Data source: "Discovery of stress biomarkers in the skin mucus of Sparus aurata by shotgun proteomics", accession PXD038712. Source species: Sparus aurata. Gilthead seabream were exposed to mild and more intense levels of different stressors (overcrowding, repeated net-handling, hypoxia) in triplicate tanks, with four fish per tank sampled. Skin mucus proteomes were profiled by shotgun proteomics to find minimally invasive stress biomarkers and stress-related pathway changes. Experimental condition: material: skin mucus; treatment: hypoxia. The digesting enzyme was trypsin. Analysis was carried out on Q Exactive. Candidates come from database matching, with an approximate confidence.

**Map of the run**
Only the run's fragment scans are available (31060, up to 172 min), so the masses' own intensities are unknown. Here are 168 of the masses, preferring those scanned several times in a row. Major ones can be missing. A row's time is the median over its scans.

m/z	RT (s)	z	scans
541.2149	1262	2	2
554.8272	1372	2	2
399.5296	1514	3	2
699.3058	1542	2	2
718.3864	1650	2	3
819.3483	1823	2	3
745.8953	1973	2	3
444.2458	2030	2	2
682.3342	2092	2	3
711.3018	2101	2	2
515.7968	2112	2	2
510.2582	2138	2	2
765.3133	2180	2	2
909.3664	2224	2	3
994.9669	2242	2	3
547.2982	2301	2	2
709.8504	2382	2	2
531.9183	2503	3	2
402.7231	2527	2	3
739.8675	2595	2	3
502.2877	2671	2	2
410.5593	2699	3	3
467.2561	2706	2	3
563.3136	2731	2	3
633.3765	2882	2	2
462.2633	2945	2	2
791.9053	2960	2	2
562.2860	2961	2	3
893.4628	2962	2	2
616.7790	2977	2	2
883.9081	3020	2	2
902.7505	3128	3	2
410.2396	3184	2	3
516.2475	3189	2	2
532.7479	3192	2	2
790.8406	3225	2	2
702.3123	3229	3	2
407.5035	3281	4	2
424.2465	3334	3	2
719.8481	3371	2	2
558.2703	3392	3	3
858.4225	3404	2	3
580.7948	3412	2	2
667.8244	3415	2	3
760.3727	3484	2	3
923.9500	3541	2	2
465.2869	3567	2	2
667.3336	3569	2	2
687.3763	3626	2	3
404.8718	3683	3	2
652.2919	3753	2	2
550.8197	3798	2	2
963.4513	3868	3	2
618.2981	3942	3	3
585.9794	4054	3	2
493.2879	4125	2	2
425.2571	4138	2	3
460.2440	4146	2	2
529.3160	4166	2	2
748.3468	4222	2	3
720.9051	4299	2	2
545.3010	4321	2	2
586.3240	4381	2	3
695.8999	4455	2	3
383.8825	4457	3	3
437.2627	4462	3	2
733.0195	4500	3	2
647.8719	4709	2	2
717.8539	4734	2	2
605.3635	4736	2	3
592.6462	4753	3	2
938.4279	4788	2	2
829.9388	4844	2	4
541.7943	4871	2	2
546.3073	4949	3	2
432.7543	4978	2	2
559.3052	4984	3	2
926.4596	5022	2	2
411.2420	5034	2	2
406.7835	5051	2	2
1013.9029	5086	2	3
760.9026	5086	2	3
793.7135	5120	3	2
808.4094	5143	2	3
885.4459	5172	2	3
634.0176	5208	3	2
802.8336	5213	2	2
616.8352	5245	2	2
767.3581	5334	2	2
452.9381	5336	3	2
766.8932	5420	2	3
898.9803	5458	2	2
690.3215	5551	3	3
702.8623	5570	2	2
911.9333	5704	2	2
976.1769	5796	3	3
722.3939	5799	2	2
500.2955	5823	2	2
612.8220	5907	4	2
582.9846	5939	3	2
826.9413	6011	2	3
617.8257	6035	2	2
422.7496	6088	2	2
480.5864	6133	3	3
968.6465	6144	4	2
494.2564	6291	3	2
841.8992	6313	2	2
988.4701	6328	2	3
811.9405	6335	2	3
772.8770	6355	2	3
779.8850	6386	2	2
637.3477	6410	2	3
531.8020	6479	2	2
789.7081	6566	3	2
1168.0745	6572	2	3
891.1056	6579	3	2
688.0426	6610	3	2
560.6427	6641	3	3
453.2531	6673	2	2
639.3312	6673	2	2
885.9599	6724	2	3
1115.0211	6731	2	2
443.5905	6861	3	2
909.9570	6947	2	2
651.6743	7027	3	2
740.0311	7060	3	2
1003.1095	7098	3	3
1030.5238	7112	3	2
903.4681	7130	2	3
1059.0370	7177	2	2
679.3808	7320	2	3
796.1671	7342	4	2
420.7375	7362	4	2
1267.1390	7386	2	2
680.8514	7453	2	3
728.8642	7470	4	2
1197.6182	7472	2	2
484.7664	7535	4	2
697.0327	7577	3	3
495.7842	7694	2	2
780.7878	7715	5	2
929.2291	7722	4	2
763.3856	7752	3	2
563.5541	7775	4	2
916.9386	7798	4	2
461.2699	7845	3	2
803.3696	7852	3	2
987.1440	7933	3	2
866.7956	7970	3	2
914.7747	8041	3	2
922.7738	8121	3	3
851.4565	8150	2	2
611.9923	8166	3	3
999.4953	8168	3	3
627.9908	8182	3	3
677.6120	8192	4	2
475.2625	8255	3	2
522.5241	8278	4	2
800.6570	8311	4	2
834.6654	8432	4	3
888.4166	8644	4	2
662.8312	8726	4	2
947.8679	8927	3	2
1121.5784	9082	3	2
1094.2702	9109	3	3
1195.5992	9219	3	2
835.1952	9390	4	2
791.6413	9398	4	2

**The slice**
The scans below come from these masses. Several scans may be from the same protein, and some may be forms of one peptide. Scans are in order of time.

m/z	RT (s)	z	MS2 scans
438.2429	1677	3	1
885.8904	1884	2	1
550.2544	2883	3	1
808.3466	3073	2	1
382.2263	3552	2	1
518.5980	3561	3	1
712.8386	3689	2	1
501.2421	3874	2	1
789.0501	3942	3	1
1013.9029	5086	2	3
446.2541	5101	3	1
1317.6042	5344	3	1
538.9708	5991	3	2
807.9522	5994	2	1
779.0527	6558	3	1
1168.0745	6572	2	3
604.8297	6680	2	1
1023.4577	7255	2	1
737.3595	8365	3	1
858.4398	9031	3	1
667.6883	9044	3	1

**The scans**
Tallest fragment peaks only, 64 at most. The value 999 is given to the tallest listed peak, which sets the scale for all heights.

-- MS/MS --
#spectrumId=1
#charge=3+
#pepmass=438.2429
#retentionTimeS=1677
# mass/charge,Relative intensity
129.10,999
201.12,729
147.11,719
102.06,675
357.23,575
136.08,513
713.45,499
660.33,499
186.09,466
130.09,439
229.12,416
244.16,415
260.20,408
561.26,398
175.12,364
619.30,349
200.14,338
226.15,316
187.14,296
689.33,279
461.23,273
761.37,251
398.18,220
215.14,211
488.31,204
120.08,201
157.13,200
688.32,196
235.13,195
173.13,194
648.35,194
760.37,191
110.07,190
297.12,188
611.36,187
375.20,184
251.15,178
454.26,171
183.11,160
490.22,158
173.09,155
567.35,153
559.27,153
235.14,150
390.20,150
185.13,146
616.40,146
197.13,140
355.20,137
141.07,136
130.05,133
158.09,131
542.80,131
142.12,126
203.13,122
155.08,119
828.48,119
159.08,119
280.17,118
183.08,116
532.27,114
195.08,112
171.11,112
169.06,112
ID: VEANADPKVELK
Probability correct: 0.99
From: S100 calcium binding protein U (s100u, A0A671UU33)
Peaks accounted for: 147.11 y1 | 260.20 y2 | 488.31 y4 | 616.40 y5 | 713.45 y6 | 357.23 y6^2 | 828.48 y7 | 542.80 y10^2 | 229.12 b2 | 129.10 y1-18 | 130.09 y1-17 | 201.12 a2 | 454.26 internal PKVE | 567.35 internal PKVEL | 102.06 immonium E

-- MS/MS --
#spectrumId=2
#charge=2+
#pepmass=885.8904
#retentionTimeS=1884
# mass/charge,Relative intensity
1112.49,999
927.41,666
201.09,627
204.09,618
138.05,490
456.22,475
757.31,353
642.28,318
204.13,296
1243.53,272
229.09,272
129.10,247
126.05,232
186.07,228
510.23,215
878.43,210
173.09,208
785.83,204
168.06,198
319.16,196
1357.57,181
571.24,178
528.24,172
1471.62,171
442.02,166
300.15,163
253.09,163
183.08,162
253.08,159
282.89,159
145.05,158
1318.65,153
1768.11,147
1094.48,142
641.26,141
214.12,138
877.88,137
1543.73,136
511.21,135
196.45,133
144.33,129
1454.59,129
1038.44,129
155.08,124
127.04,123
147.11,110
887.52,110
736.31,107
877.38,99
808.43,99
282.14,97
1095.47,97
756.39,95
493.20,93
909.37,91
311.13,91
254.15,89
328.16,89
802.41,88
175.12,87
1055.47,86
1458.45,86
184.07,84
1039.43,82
ID: EAVNNMGQGLDADHDGK
Probability correct: 0.99
From: S100 calcium binding protein U (s100u, A0A671UU33)
Peaks accounted for: 147.11 y1 | 204.13 y2 | 319.16 y3 | 456.22 y4 | 571.24 y5 | 642.28 y6 | 757.31 y7 | 927.41 y9 | 1055.47 y10 | 1112.49 y11 | 1243.53 y12 | 1357.57 y13 | 1471.62 y14 | 736.31 y14^2 | 201.09 b2 | 300.15 b3 | 528.24 b5 | 129.10 y1-18 | 1038.44 y10-17 | 1094.48 y11-18 | 1095.47 y11-17 | 1454.59 y14-17 | 183.08 b2-18 | 282.14 b3-18 | 510.23 b5-18 | 511.21 b5-17 | 641.26 b6-18 | 173.09 a2 | 877.38 precursor-17^2 | 214.12 internal VN | 229.09 internal NN | 253.09 internal DH | 328.16 internal VNN | 877.88 precursor-17^2 M+1

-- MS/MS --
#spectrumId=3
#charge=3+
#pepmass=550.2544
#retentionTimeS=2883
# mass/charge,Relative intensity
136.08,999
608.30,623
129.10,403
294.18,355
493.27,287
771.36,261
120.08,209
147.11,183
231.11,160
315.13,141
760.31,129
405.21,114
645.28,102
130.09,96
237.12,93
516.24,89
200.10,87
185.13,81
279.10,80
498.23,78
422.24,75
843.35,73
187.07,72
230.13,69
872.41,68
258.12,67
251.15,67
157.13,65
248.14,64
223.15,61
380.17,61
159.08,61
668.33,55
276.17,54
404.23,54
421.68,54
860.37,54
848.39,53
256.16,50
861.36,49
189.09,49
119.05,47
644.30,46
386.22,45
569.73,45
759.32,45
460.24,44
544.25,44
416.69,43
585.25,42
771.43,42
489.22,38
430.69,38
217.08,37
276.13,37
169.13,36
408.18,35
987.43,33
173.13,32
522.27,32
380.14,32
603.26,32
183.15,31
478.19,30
ID: QFKEEDTYDAQFK
Probability correct: 0.99
From: Serpin B6 (LOC115569722, A0A671Z2S3)
Peaks accounted for: 147.11 y1 | 294.18 y2 | 422.24 y3 | 493.27 y4 | 608.30 y5 | 771.36 y6 | 872.41 y7 | 987.43 y8 | 276.13 b2 | 404.23 b3 | 129.10 y1-18 | 130.09 y1-17 | 276.17 y2-18 | 405.21 y3-17 | 258.12 b2-18 | 386.22 b3-18 | 516.24 b4-17 | 644.30 b5-18 | 645.28 b5-17 | 759.32 b6-18 | 760.31 b6-17 | 380.17 b6-18^2 | 860.37 b7-18 | 861.36 b7-17 | 430.69 b7-18^2 | 569.73 b9-18^2 | 248.14 a2 | 544.25 precursor-18^3 | 159.08 internal DA-28 | 187.07 internal DA | 189.09 internal DT-28 | 200.10 internal AQ | 217.08 internal DT | 279.10 internal YD | 315.13 internal DAQ | 380.14 internal DTY | 478.19 internal YDAQ | 120.08 immonium F | 136.08 immonium Y

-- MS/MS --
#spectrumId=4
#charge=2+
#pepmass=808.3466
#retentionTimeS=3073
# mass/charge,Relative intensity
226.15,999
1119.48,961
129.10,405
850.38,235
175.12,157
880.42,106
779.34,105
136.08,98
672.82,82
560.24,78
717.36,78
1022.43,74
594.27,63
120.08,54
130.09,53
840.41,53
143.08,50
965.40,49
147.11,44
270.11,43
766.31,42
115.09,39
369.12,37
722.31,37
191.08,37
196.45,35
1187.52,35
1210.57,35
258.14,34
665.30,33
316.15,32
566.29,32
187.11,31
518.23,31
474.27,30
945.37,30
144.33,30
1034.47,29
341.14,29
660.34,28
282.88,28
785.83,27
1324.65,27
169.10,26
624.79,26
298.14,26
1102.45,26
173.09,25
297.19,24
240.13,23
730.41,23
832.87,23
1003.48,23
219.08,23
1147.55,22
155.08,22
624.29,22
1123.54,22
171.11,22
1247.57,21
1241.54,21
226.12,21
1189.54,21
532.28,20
ID: C[Pyro-carbamidomethyl]GAPKPGDAGGFGGGGDR
Probability correct: 0.70
From: TAF15 RNA polymerase II, TATA box binding protein (TBP)-associated factor (taf15, A0A671WAD5), if the peptide is right
Peaks accounted for: 175.12 y1 | 518.23 y6 | 665.30 y7 | 722.31 y8 | 779.34 y9 | 850.38 y10 | 965.40 y11 | 1022.43 y12 | 1119.48 y13 | 560.24 y13^2 | 1247.57 y14 | 624.29 y14^2 | 672.82 y15^2 | 369.12 b4 | 594.27 b6 | 766.31 b8 | 1102.45 y13-17 | 155.08 internal PG | 169.10 internal AP | 226.12 internal GAP | 226.15 internal PK | 270.11 internal PGD | 297.19 internal APK | 341.14 internal PGDA | 566.29 internal PKPGDA | 120.08 immonium F | 624.79 y14^2 M+1

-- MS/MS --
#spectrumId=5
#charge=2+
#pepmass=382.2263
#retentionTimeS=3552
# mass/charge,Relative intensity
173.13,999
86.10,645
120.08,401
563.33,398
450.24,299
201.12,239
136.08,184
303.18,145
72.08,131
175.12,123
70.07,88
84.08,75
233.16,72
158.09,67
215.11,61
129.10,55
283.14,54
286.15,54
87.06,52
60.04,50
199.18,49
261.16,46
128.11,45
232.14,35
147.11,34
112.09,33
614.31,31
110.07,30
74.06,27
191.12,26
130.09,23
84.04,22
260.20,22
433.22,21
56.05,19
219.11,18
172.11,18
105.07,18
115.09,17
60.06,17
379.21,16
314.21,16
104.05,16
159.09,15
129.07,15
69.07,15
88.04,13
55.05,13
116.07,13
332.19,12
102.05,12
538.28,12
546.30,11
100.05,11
ID: SILFAGR
Probability correct: 0.99
From: Serpin B6 (LOC115569722, A0A671Z2S3)
Peaks accounted for: 175.12 y1 | 232.14 y2 | 303.18 y3 | 450.24 y4 | 563.33 y5 | 201.12 b2 | 314.21 b3 | 158.09 y1-17 | 215.11 y2-17 | 286.15 y3-17 | 433.22 y4-17 | 546.30 y5-17 | 60.04 a1 | 173.13 a2 | 129.07 internal AG | 191.12 internal FA-28 | 219.11 internal FA | 233.16 internal LF-28 | 261.16 internal LF | 332.19 internal LFA | 86.10 immonium L/I | 112.09 immonium R-17 | 120.08 immonium F

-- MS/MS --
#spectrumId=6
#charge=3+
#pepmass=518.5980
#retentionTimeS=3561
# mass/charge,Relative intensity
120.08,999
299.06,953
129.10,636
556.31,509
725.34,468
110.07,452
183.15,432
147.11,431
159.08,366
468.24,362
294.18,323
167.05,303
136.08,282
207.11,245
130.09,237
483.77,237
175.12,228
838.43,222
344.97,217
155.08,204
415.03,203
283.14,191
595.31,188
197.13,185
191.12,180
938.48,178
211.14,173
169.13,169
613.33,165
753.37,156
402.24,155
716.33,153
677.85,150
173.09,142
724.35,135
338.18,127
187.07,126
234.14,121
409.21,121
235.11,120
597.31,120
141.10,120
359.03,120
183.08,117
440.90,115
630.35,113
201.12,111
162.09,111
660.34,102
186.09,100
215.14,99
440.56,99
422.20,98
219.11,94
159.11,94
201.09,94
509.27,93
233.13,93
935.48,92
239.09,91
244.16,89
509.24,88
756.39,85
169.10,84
ID: KHYSAELESVDFK isolated at M+1
Probability correct: 0.85
From: Serpin B6 (LOC115569722, A0A671Z2S3)
Peaks accounted for: 147.11 y1 | 294.18 y2 | 409.21 y3 | 595.31 y5 | 724.35 y6 | 716.33 b6 | 129.10 y1-18 | 130.09 y1-17 | 110.07 immonium H | 120.08 immonium F | 136.08 immonium Y

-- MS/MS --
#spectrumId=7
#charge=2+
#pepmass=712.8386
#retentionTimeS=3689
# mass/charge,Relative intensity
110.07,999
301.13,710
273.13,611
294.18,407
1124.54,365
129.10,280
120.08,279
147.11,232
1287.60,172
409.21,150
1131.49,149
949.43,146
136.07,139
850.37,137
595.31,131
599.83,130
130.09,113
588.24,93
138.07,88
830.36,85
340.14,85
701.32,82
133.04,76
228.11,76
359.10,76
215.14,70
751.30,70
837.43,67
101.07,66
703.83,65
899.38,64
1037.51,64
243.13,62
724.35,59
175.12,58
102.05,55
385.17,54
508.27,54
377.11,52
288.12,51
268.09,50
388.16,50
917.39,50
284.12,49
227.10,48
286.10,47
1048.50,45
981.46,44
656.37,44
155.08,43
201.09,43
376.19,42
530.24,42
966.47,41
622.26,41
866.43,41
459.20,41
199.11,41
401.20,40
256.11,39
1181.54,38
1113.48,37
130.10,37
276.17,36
ID: HYSAELESVDFK
Probability correct: 0.99
From: Serpin B6 (LOC115569722, A0A671Z2S3)
Peaks accounted for: 147.11 y1 | 294.18 y2 | 409.21 y3 | 508.27 y4 | 595.31 y5 | 724.35 y6 | 837.43 y7 | 966.47 y8 | 1037.51 y9 | 1124.54 y10 | 1287.60 y11 | 301.13 b2 | 388.16 b3 | 459.20 b4 | 588.24 b5 | 701.32 b6 | 830.36 b7 | 917.39 b8 | 1131.49 b10 | 129.10 y1-18 | 130.09 y1-17 | 276.17 y2-18 | 899.38 b8-18 | 1113.48 b10-18 | 273.13 a2 | 703.83 precursor-18^2 | 201.09 internal AE | 215.14 internal EL-28 | 243.13 internal EL | 288.12 internal SAE | 401.20 internal SAEL | 102.05 immonium E | 110.07 immonium H | 120.08 immonium F | 136.07 immonium Y

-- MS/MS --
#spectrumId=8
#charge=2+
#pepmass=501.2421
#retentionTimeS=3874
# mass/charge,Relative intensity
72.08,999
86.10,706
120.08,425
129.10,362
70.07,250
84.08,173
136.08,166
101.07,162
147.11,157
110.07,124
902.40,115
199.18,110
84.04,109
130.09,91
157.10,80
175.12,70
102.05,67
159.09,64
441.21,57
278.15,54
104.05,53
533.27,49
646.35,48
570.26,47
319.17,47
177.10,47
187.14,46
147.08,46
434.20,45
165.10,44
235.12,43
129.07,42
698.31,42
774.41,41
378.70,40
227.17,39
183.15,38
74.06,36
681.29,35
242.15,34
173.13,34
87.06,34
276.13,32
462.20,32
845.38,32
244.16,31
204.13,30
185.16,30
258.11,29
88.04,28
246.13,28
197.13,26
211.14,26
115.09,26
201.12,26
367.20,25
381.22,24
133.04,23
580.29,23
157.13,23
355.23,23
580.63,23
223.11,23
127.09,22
ID: VGFQEYMK
Probability correct: 0.99
From: S100 calcium binding protein U (s100u, A0A671UU33)
Peaks accounted for: 147.11 y1 | 278.15 y2 | 441.21 y3 | 570.26 y4 | 698.31 y5 | 845.38 y6 | 902.40 y7 | 157.10 b2 | 130.09 y1-17 | 681.29 y5-17 | 129.10 a2 | 258.11 internal QE | 276.13 internal FQ | 462.20 internal GFQE | 72.08 immonium V | 84.04 immonium E-18 | 84.08 immonium K-17 | 101.07 immonium Q | 102.05 immonium E | 104.05 immonium M | 120.08 immonium F | 136.08 immonium Y

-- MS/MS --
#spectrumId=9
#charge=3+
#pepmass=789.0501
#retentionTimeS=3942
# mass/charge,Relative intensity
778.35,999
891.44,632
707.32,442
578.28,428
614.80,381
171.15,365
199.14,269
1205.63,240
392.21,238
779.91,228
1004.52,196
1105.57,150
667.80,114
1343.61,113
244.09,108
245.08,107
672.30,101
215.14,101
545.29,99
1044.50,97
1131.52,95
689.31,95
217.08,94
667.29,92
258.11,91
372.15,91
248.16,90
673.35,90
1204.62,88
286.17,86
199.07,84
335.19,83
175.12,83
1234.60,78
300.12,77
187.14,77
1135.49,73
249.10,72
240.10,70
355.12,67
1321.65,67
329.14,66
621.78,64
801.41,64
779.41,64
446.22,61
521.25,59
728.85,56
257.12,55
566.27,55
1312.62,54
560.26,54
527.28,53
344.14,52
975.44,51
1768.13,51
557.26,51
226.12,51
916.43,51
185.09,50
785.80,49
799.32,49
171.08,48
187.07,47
ID: VVSSTAQQDQSETLLAEGEGSTK
Probability correct: 0.99
From: Golgi-specific brefeldin A-resistance guanine nucleotide exchange factor 1 (GBF1, A0A671UFB0)
Peaks accounted for: 248.16 y2 | 335.19 y3 | 392.21 y4 | 521.25 y5 | 578.28 y6 | 707.32 y7 | 778.35 y8 | 891.44 y9 | 446.22 y9^2 | 1004.52 y10 | 1105.57 y11 | 1234.60 y12 | 1321.65 y13 | 199.14 b2 | 286.17 b3 | 545.29 b6 | 673.35 b7 | 801.41 b8 | 916.43 b9 | 1044.50 b10 | 1131.52 b11 | 560.26 y6-18 | 689.31 y7-18 | 527.28 b6-18 | 1343.61 b13-18 | 171.15 a2 | 187.07 internal EG | 187.14 internal TL-28 | 199.07 internal SE-18 | 215.14 internal TL | 217.08 internal SE | 240.10 internal AEG-18 | 244.09 internal QD | 257.12 internal QQ | 258.11 internal AEG | 372.15 internal QQD

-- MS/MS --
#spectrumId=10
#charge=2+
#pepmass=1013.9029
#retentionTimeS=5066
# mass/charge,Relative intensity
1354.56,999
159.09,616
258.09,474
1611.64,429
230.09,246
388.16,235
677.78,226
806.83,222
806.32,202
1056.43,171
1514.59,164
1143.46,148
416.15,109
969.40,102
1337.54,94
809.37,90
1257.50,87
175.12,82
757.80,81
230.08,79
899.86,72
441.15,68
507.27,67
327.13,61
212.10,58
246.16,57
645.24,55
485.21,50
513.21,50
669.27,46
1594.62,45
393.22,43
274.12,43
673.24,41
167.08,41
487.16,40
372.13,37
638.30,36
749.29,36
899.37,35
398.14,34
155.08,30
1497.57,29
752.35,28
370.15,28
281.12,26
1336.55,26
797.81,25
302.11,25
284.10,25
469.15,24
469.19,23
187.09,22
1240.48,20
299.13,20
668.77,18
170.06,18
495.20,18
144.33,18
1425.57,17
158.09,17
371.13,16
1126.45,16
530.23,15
ID: GGDWPC[Carbamidomethyl]PNSSC[Carbamidomethyl]GNMNFAR
Probability correct: 0.99
From: TAF15 RNA polymerase II, TATA box binding protein (TBP)-associated factor (taf15, A0A671WAD5)
Peaks accounted for: 175.12 y1 | 246.16 y2 | 393.22 y3 | 507.27 y4 | 638.30 y5 | 752.35 y6 | 809.37 y7 | 969.40 y8 | 1056.43 y9 | 1143.46 y10 | 1257.50 y11 | 1354.56 y12 | 677.78 y12^2 | 1514.59 y13 | 757.80 y13^2 | 1611.64 y14 | 806.32 y14^2 | 899.37 y15^2 | 230.08 b3 | 416.15 b4 | 513.21 b5 | 673.24 b6 | 158.09 y1-17 | 1126.45 y10-17 | 1240.48 y11-17 | 1336.55 y12-18 | 1337.54 y12-17 | 668.77 y12-18^2 | 669.27 y12-17^2 | 1497.57 y13-17 | 749.29 y13-17^2 | 1594.62 y14-17 | 797.81 y14-17^2 | 398.14 b4-18 | 495.20 b5-18 | 388.16 a4 | 485.21 a5 | 645.24 a6 | 212.10 internal PN | 230.09 internal PC[Carbamidomethyl]-28 | 258.09 internal PC[Carbamidomethyl] | 274.12 internal DW-28 | 281.12 internal PNS-18 | 299.13 internal PNS | 302.11 internal DW | 372.13 internal C[Carbamidomethyl]PN | 469.19 internal PC[Carbamidomethyl]PN | 159.09 immonium W | 806.83 y14^2 M+1 | 899.86 y15^2 M+1

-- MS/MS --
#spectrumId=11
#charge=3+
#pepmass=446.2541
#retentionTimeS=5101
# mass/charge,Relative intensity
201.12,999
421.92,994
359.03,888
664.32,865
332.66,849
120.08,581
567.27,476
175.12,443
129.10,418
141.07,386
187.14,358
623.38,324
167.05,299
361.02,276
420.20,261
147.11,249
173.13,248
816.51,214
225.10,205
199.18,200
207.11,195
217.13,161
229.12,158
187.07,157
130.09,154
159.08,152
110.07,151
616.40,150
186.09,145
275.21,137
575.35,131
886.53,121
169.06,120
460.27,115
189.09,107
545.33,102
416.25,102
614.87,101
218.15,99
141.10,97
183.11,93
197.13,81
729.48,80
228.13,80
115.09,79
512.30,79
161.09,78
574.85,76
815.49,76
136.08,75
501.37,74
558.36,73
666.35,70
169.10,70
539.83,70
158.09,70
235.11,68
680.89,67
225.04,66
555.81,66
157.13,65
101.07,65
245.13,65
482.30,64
ID: ANTSFSLDLLKK
Probability correct: 0.90
From: Serpin B6 (LOC115569722, A0A671Z2S3)
Peaks accounted for: 147.11 y1 | 275.21 y2 | 501.37 y4 | 616.40 y5 | 729.48 y6 | 816.51 y7 | 482.30 y8^2 | 186.09 b2 | 129.10 y1-18 | 130.09 y1-17 | 169.06 b2-17 | 158.09 a2 | 120.08 immonium F
Apparently also in the isolation window: LISHAGSLLNLAK, 3+, precursor 446.27. Ions: 218.15 y2 | 558.36 y5 | 666.35 b7 | 815.49 y8 | 886.53 y9

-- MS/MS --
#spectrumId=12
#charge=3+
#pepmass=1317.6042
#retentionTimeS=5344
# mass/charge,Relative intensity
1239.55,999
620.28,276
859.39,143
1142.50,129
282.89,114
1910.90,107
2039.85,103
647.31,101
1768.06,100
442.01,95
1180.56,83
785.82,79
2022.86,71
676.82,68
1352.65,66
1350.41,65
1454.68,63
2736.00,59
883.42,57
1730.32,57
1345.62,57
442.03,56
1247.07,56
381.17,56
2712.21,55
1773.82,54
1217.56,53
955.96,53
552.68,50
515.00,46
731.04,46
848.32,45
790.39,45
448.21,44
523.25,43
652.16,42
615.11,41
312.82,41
ID: ATSREDLSDLEQC[Carbamidomethyl]SSSATTPSTATTLPGPEPDAQSEGR isolated at M+1
Probability correct: 0.60
From: Golgi-specific brefeldin A-resistance guanine nucleotide exchange factor 1 (GBF1, A0A671UFB0), if the peptide is right
Peaks accounted for: 448.21 y4 | 647.31 y6 | 859.39 y8 | 1142.50 y11 | 1239.55 y12 | 620.28 y12^2 | 1352.65 y13 | 676.82 y13^2 | 1910.90 y19 | 955.96 y19^2 | 1217.56 b11 | 1345.62 b12 | 2022.86 b19-17 | 381.17 internal PGPE

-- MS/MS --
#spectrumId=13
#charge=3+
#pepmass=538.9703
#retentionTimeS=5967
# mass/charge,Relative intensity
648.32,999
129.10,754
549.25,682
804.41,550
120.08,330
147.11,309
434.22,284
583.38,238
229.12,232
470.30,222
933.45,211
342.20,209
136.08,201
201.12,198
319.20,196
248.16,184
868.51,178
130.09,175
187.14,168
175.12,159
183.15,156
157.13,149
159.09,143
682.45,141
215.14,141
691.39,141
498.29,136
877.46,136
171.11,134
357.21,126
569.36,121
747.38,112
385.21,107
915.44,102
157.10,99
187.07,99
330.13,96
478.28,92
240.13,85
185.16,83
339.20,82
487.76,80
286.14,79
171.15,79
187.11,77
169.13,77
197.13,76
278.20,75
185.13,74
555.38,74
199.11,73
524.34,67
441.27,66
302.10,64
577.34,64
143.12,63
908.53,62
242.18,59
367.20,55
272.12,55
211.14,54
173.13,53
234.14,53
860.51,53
ID: IKDLLVEGVVDDATK
Probability correct: 0.99
From: Serpin B6 (LOC115569722, A0A671Z2S3)
Peaks accounted for: 147.11 y1 | 248.16 y2 | 319.20 y3 | 434.22 y4 | 549.25 y5 | 648.32 y6 | 747.38 y7 | 804.41 y8 | 933.45 y9 | 242.18 b2 | 357.21 b3 | 470.30 b4 | 583.38 b5 | 682.45 b6 | 868.51 b8 | 129.10 y1-18 | 130.09 y1-17 | 915.44 y9-18 | 339.20 b3-18 | 555.38 a5 | 157.10 internal GV | 187.07 internal EG | 201.12 internal DL-28 | 229.12 internal DL | 286.14 internal VEG | 302.10 internal DDA | 330.13 internal VDD | 342.20 internal DLL | 385.21 internal VEGV | 441.27 internal DLLV

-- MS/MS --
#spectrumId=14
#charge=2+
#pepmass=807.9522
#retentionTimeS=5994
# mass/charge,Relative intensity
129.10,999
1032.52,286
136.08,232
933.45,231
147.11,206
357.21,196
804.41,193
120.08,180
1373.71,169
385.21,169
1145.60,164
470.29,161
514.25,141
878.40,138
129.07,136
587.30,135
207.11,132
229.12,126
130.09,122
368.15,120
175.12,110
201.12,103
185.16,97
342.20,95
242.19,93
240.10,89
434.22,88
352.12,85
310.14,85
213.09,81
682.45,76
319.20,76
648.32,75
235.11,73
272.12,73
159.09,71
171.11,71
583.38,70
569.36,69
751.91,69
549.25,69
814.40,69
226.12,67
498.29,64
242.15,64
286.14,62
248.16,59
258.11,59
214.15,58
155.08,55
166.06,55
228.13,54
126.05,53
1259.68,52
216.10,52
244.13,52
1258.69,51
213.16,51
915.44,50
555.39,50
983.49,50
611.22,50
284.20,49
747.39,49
Same neutral mass as scan 13, at another charge and at about the same time. Shared peaks include that scan's y2, y3, y4, y5, y6, y7, y8 and y9.
ID: IKDLLVEGVVDDATK
Probability correct: 0.99
From: Serpin B6 (LOC115569722, A0A671Z2S3)
Peaks accounted for: 147.11 y1 | 248.16 y2 | 319.20 y3 | 434.22 y4 | 549.25 y5 | 648.32 y6 | 747.39 y7 | 804.41 y8 | 933.45 y9 | 1032.52 y10 | 1145.60 y11 | 1258.69 y12 | 1373.71 y13 | 242.19 b2 | 357.21 b3 | 470.29 b4 | 583.38 b5 | 682.45 b6 | 129.10 y1-18 | 130.09 y1-17 | 915.44 y9-18 | 555.39 a5 | 286.14 internal VEG | 342.20 internal DLL | 385.21 internal VEGV | 1259.68 y12 M+1

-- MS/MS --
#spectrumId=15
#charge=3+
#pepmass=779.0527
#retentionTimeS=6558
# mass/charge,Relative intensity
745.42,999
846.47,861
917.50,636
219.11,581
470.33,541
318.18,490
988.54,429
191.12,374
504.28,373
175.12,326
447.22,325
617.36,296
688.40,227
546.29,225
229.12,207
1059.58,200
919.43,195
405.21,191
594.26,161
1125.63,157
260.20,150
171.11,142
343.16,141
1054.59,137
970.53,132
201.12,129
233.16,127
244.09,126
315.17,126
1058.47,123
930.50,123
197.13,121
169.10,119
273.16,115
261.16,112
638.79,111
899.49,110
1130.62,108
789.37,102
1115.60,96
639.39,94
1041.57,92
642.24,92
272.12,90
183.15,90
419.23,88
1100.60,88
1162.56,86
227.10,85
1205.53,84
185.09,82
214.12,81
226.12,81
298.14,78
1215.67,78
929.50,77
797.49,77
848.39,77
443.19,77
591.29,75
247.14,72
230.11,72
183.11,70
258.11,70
ID: AFVEVNEEGTEAAAATGAIVTER
Probability correct: 0.99
From: Serpin B6 (LOC115569722, A0A671Z2S3)
Peaks accounted for: 175.12 y1 | 405.21 y3 | 504.28 y4 | 617.36 y5 | 688.40 y6 | 745.42 y7 | 846.47 y8 | 917.50 y9 | 988.54 y10 | 1059.58 y11 | 1130.62 y12 | 219.11 b2 | 318.18 b3 | 447.22 b4 | 546.29 b5 | 789.37 b7 | 1205.53 b11 | 899.49 y9-18 | 970.53 y10-18 | 1041.57 y11-18 | 1058.47 b10-18 | 191.12 a2 | 419.23 a4 | 183.11 internal VT-18 | 201.12 internal VT | 214.12 internal VN | 229.12 internal VE | 230.11 internal ATG | 244.09 internal NE | 247.14 internal FV | 272.12 internal EAA | 315.17 internal AAAT | 343.16 internal EVN

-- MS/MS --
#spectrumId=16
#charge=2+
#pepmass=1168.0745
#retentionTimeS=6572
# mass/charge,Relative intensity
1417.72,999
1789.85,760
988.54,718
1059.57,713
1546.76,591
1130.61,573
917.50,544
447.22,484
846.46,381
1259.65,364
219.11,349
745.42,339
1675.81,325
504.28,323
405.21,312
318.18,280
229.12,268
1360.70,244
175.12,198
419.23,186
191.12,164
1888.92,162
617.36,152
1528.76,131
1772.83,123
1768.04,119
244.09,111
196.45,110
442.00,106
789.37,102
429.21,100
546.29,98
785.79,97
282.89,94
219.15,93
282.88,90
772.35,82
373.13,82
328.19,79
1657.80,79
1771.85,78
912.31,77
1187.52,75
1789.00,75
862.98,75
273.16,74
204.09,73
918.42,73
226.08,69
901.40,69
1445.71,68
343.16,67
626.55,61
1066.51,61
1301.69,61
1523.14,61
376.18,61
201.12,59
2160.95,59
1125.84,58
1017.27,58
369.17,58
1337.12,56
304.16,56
The same neutral mass as scan 15, in a different charge state and at about the same time. The peaks in common include that scan's y4, y5, y7, y8, y9, y10, y11 and y12.
ID: AFVEVNEEGTEAAAATGAIVTER
Probability correct: 0.99
From: Serpin B6 (LOC115569722, A0A671Z2S3)
Peaks accounted for: 175.12 y1 | 304.16 y2 | 405.21 y3 | 504.28 y4 | 617.36 y5 | 745.42 y7 | 846.46 y8 | 917.50 y9 | 988.54 y10 | 1059.57 y11 | 1130.61 y12 | 1259.65 y13 | 1360.70 y14 | 1417.72 y15 | 1546.76 y16 | 1675.81 y17 | 1789.85 y18 | 1888.92 y19 | 219.11 b2 | 318.18 b3 | 447.22 b4 | 546.29 b5 | 789.37 b7 | 918.42 b8 | 1528.76 y16-18 | 1657.80 y17-18 | 1771.85 y18-18 | 1772.83 y18-17 | 429.21 b4-18 | 772.35 b7-17 | 901.40 b8-17 | 1187.52 b11-18 | 191.12 a2 | 419.23 a4 | 201.12 internal VT | 226.08 internal NE-18 | 229.12 internal VE | 244.09 internal NE | 328.19 internal VEV | 343.16 internal EVN | 373.13 internal NEE | 376.18 internal FVE

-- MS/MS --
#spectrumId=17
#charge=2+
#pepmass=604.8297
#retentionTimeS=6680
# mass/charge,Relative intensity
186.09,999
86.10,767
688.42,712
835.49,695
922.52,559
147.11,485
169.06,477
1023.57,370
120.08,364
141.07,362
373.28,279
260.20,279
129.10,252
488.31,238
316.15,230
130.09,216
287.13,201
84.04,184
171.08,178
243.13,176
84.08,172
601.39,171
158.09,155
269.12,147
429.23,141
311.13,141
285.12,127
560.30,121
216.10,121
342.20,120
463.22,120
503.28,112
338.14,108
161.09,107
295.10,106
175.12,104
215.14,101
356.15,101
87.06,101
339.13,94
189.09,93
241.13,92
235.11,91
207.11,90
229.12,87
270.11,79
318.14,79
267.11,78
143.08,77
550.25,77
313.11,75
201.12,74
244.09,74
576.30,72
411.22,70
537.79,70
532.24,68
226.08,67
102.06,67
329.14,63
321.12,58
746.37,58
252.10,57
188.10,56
Relative to scan 11, this peptide measures about 128.10 Da lighter. Shared peaks include scan 11's b2 and y1. Moved by the same mass: that scan's y4 to 373.28 (y3 here), y5 to 488.31 (y4 here), y6 to 601.39 (y5 here), y7 to 688.42 (y6 here).
ID: ANTSFSLDLLK
Probability correct: 0.99
From: Serpin B6 (LOC115569722, A0A671Z2S3)
Peaks accounted for: 147.11 y1 | 260.20 y2 | 373.28 y3 | 488.31 y4 | 601.39 y5 | 688.42 y6 | 835.49 y7 | 922.52 y8 | 1023.57 y9 | 186.09 b2 | 287.13 b3 | 129.10 y1-18 | 130.09 y1-17 | 503.28 y9-18^2 | 560.30 y10-18^2 | 169.06 b2-17 | 269.12 b3-18 | 270.11 b3-17 | 356.15 b4-18 | 158.09 a2 | 161.09 internal TS-28 | 171.08 internal TS-18 | 188.10 internal NT-28 | 189.09 internal TS | 201.12 internal SL | 207.11 internal SF-28 | 216.10 internal NT | 229.12 internal LD | 235.11 internal SF | 316.15 internal SLD | 342.20 internal LDL | 429.23 internal SLDL | 463.22 internal FSLD | 84.08 immonium K-17 | 86.10 immonium L/I | 87.06 immonium N | 120.08 immonium F

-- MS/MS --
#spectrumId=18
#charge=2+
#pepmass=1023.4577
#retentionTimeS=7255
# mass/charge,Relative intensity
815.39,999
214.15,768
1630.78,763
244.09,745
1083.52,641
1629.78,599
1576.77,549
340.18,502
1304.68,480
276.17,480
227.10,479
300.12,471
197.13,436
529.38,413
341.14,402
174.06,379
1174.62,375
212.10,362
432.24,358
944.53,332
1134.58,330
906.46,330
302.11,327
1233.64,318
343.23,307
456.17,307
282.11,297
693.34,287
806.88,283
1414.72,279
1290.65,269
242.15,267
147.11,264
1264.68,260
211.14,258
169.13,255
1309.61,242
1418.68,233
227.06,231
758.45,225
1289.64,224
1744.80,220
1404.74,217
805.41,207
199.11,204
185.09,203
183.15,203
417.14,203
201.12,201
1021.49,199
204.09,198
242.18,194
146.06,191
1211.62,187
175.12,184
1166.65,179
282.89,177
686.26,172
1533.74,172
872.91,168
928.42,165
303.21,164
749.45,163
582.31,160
ID: [Acetyl]-MQDPNEDTEWNDILRK
Probability correct: 0.90
From: Phosducin-like protein 3 (PDCL3, A0A671W641)
Peaks accounted for: 147.11 y1 | 303.21 y2 | 529.38 y4 | 758.45 y6 | 944.53 y7 | 1174.62 y9 | 1289.64 y10 | 1418.68 y11 | 1629.78 y13 | 815.39 y13^2 | 1744.80 y14 | 872.91 y14^2 | 174.06 b1 | 302.11 b2 | 417.14 b3 | 806.88 y13-17^2 | 928.42 y15-17^2 | 146.06 a1 | 341.14 internal QDP | 456.17 internal DPNE | 686.26 internal PNEDTE | 1290.65 y10 M+1 | 1630.78 y13 M+1

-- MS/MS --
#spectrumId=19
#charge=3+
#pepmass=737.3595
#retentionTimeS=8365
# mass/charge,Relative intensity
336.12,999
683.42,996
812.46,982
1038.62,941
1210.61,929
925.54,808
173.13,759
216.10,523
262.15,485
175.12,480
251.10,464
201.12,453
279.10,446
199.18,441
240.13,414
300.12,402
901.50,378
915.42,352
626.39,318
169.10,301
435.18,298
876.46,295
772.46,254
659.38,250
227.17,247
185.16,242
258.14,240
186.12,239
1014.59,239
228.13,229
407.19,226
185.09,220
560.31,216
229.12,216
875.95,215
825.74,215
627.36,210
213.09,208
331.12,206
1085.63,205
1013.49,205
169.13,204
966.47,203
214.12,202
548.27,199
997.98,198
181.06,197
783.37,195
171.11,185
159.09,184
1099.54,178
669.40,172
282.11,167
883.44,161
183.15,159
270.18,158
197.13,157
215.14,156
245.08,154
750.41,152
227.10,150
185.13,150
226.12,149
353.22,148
ID: SQDEPDSLKPFTDFIIDSR
Probability correct: 0.90
From: tRNA nucleotidyl transferase, CCA-adding, 1 (TRNT1, A0A671XDR3)
Peaks accounted for: 175.12 y1 | 262.15 y2 | 750.41 y6 | 1210.61 y10 | 875.95 y15^2 | 997.98 y17^2 | 216.10 b2 | 331.12 b3 | 876.46 y15^2 M+1
Apparently also in the isolation window: DYGVLLEGPGIALR, 2+, precursor 736.91. Ions: 279.10 b2 | 336.12 b3 | 435.18 b4 | 548.27 b5 | 626.39 y6 | 683.42 y7 | 812.46 y8 | 925.54 y9 | 1038.62 y10

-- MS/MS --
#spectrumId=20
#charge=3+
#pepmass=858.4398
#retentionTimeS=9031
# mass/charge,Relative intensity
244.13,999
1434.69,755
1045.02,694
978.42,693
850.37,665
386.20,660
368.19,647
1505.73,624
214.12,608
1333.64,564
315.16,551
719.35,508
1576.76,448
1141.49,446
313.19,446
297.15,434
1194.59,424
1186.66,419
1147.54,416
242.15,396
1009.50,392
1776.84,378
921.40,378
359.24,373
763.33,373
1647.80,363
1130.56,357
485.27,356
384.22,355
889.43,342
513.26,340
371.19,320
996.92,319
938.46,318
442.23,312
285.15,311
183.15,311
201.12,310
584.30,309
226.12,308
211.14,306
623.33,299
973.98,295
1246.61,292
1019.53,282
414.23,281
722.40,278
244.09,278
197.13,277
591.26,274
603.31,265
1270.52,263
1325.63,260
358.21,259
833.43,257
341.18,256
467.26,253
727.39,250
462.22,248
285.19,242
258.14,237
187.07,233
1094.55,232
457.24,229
ID: TAAAAVAAAVEAAATSVEEAVKEGEEK
Probability correct: 0.99
From: S100 calcium binding protein U (s100u, A0A671UU33)
Peaks accounted for: 462.22 y4 | 591.26 y5 | 719.35 y6 | 1147.54 y10 | 1246.61 y11 | 1333.64 y12 | 1434.69 y13 | 1505.73 y14 | 1576.76 y15 | 1647.80 y16 | 1776.84 y17 | 938.46 y18^2 | 973.98 y19^2 | 1009.50 y20^2 | 1045.02 y21^2 | 1094.55 y22^2 | 244.13 b3 | 315.16 b4 | 386.20 b5 | 485.27 b6 | 258.14 y2-18 | 226.12 b3-18 | 297.15 b4-18 | 368.19 b5-18 | 467.26 b6-18 | 358.21 a5 | 187.07 internal EG | 214.12 internal AAA | 242.15 internal AAV | 285.15 internal AAAA | 313.19 internal AAAV | 371.19 internal AAVE | 414.23 internal VKEG

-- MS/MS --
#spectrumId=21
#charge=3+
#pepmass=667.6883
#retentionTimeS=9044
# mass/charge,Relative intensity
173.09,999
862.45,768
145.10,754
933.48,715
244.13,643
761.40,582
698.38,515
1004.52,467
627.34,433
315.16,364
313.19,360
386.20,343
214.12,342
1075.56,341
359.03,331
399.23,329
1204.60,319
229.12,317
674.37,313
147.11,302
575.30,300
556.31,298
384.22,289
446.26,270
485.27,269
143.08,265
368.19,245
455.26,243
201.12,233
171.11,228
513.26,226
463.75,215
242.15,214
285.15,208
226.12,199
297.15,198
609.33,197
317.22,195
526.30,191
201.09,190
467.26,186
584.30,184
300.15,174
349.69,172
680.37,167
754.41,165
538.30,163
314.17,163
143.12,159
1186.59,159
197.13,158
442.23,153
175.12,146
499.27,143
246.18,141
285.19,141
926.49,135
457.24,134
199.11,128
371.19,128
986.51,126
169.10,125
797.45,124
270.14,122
Relative to scan 20, this peptide measures about 572.25 Da lighter. Recurring here: scan 20's b3, b4, b5 and b6. Moved by the same mass: that scan's y10 to 575.30 (y5 here), y11 to 674.37 (y6 here), y12 to 761.40 (y7 here), y13 to 862.45 (y8 here), y14 to 933.48 (y9 here).
ID: TAAAAVAAAVEAAATSVEEAVK
Probability correct: 0.99
From: S100 calcium binding protein U (s100u, A0A671UU33)
Peaks accounted for: 147.11 y1 | 246.18 y2 | 317.22 y3 | 446.26 y4 | 575.30 y5 | 674.37 y6 | 761.40 y7 | 862.45 y8 | 933.48 y9 | 1004.52 y10 | 1075.56 y11 | 1204.60 y12 | 173.09 b2 | 244.13 b3 | 315.16 b4 | 386.20 b5 | 485.27 b6 | 556.31 b7 | 627.34 b8 | 698.38 b9 | 797.45 b10 | 926.49 b11 | 986.51 y10-18 | 1186.59 y12-18 | 226.12 b3-18 | 297.15 b4-18 | 368.19 b5-18 | 467.26 b6-18 | 609.33 b8-18 | 680.37 b9-18 | 145.10 a2 | 143.08 internal AA | 143.12 internal AV-28 | 171.11 internal AV | 201.09 internal EA | 201.12 internal VE-28 | 214.12 internal AAA | 229.12 internal VE | 242.15 internal AAV | 285.15 internal AAAA | 300.15 internal AVE | 313.19 internal AAAV | 371.19 internal AAVE

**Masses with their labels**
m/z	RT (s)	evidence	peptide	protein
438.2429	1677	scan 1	VEANADPKVELK	s100u
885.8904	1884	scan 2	EAVNNMGQGLDADHDGK	s100u
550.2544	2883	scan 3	QFKEEDTYDAQFK	Serpin B6 (A0A671Z2S3)
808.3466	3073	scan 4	C[Pyro-carbamidomethyl]GAPKPGDAGGFGGGGDR (uncertain)	taf15, if the peptide is right
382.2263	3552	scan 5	SILFAGR	Serpin B6 (A0A671Z2S3)
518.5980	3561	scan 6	KHYSAELESVDFK isolated at M+1	Serpin B6 (A0A671Z2S3)
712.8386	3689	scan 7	HYSAELESVDFK	Serpin B6 (A0A671Z2S3)
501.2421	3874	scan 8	VGFQEYMK	s100u
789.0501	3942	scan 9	VVSSTAQQDQSETLLAEGEGSTK	GBF1
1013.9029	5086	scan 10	GGDWPC[Carbamidomethyl]PNSSC[Carbamidomethyl]GNMNFAR	taf15
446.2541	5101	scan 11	ANTSFSLDLLKK	Serpin B6 (A0A671Z2S3)
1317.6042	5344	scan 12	ATSREDLSDLEQC[Carbamidomethyl]SSSATTPSTATTLPGPEPDAQSEGR isolated at M+1 (uncertain)	GBF1, if the peptide is right
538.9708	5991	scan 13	IKDLLVEGVVDDATK	Serpin B6 (A0A671Z2S3)
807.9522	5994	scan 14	IKDLLVEGVVDDATK	Serpin B6 (A0A671Z2S3)
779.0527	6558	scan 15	AFVEVNEEGTEAAAATGAIVTER	Serpin B6 (A0A671Z2S3)
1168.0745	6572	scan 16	AFVEVNEEGTEAAAATGAIVTER	Serpin B6 (A0A671Z2S3)
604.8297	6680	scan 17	ANTSFSLDLLK	Serpin B6 (A0A671Z2S3)
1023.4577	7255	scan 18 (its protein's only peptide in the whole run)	[Acetyl]-MQDPNEDTEWNDILRK	PDCL3 (rests on one peptide)
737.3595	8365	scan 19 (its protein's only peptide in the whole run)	SQDEPDSLKPFTDFIIDSR	TRNT1 (rests on one peptide)
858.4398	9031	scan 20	TAAAAVAAAVEAAATSVEEAVKEGEEK	s100u
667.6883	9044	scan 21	TAAAAVAAAVEAAATSVEEAVK	s100u

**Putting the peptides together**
- Scans 1, 2, 8, 20 and 21: 5 peptides of S100 calcium binding protein U (s100u, A0A671UU33). These scans cover residues 46-70, 137-148 and 188-214 of its 242 residues.
- Scans 3, 5, 6, 7, 11, 13, 14, 15, 16 and 17: 8 peptides of Serpin B6 (LOC115569722, A0A671Z2S3). These scans cover residues 10-21, 174-186, 208-222, 238-250, 388-410 and 435-441 of its 446 residues.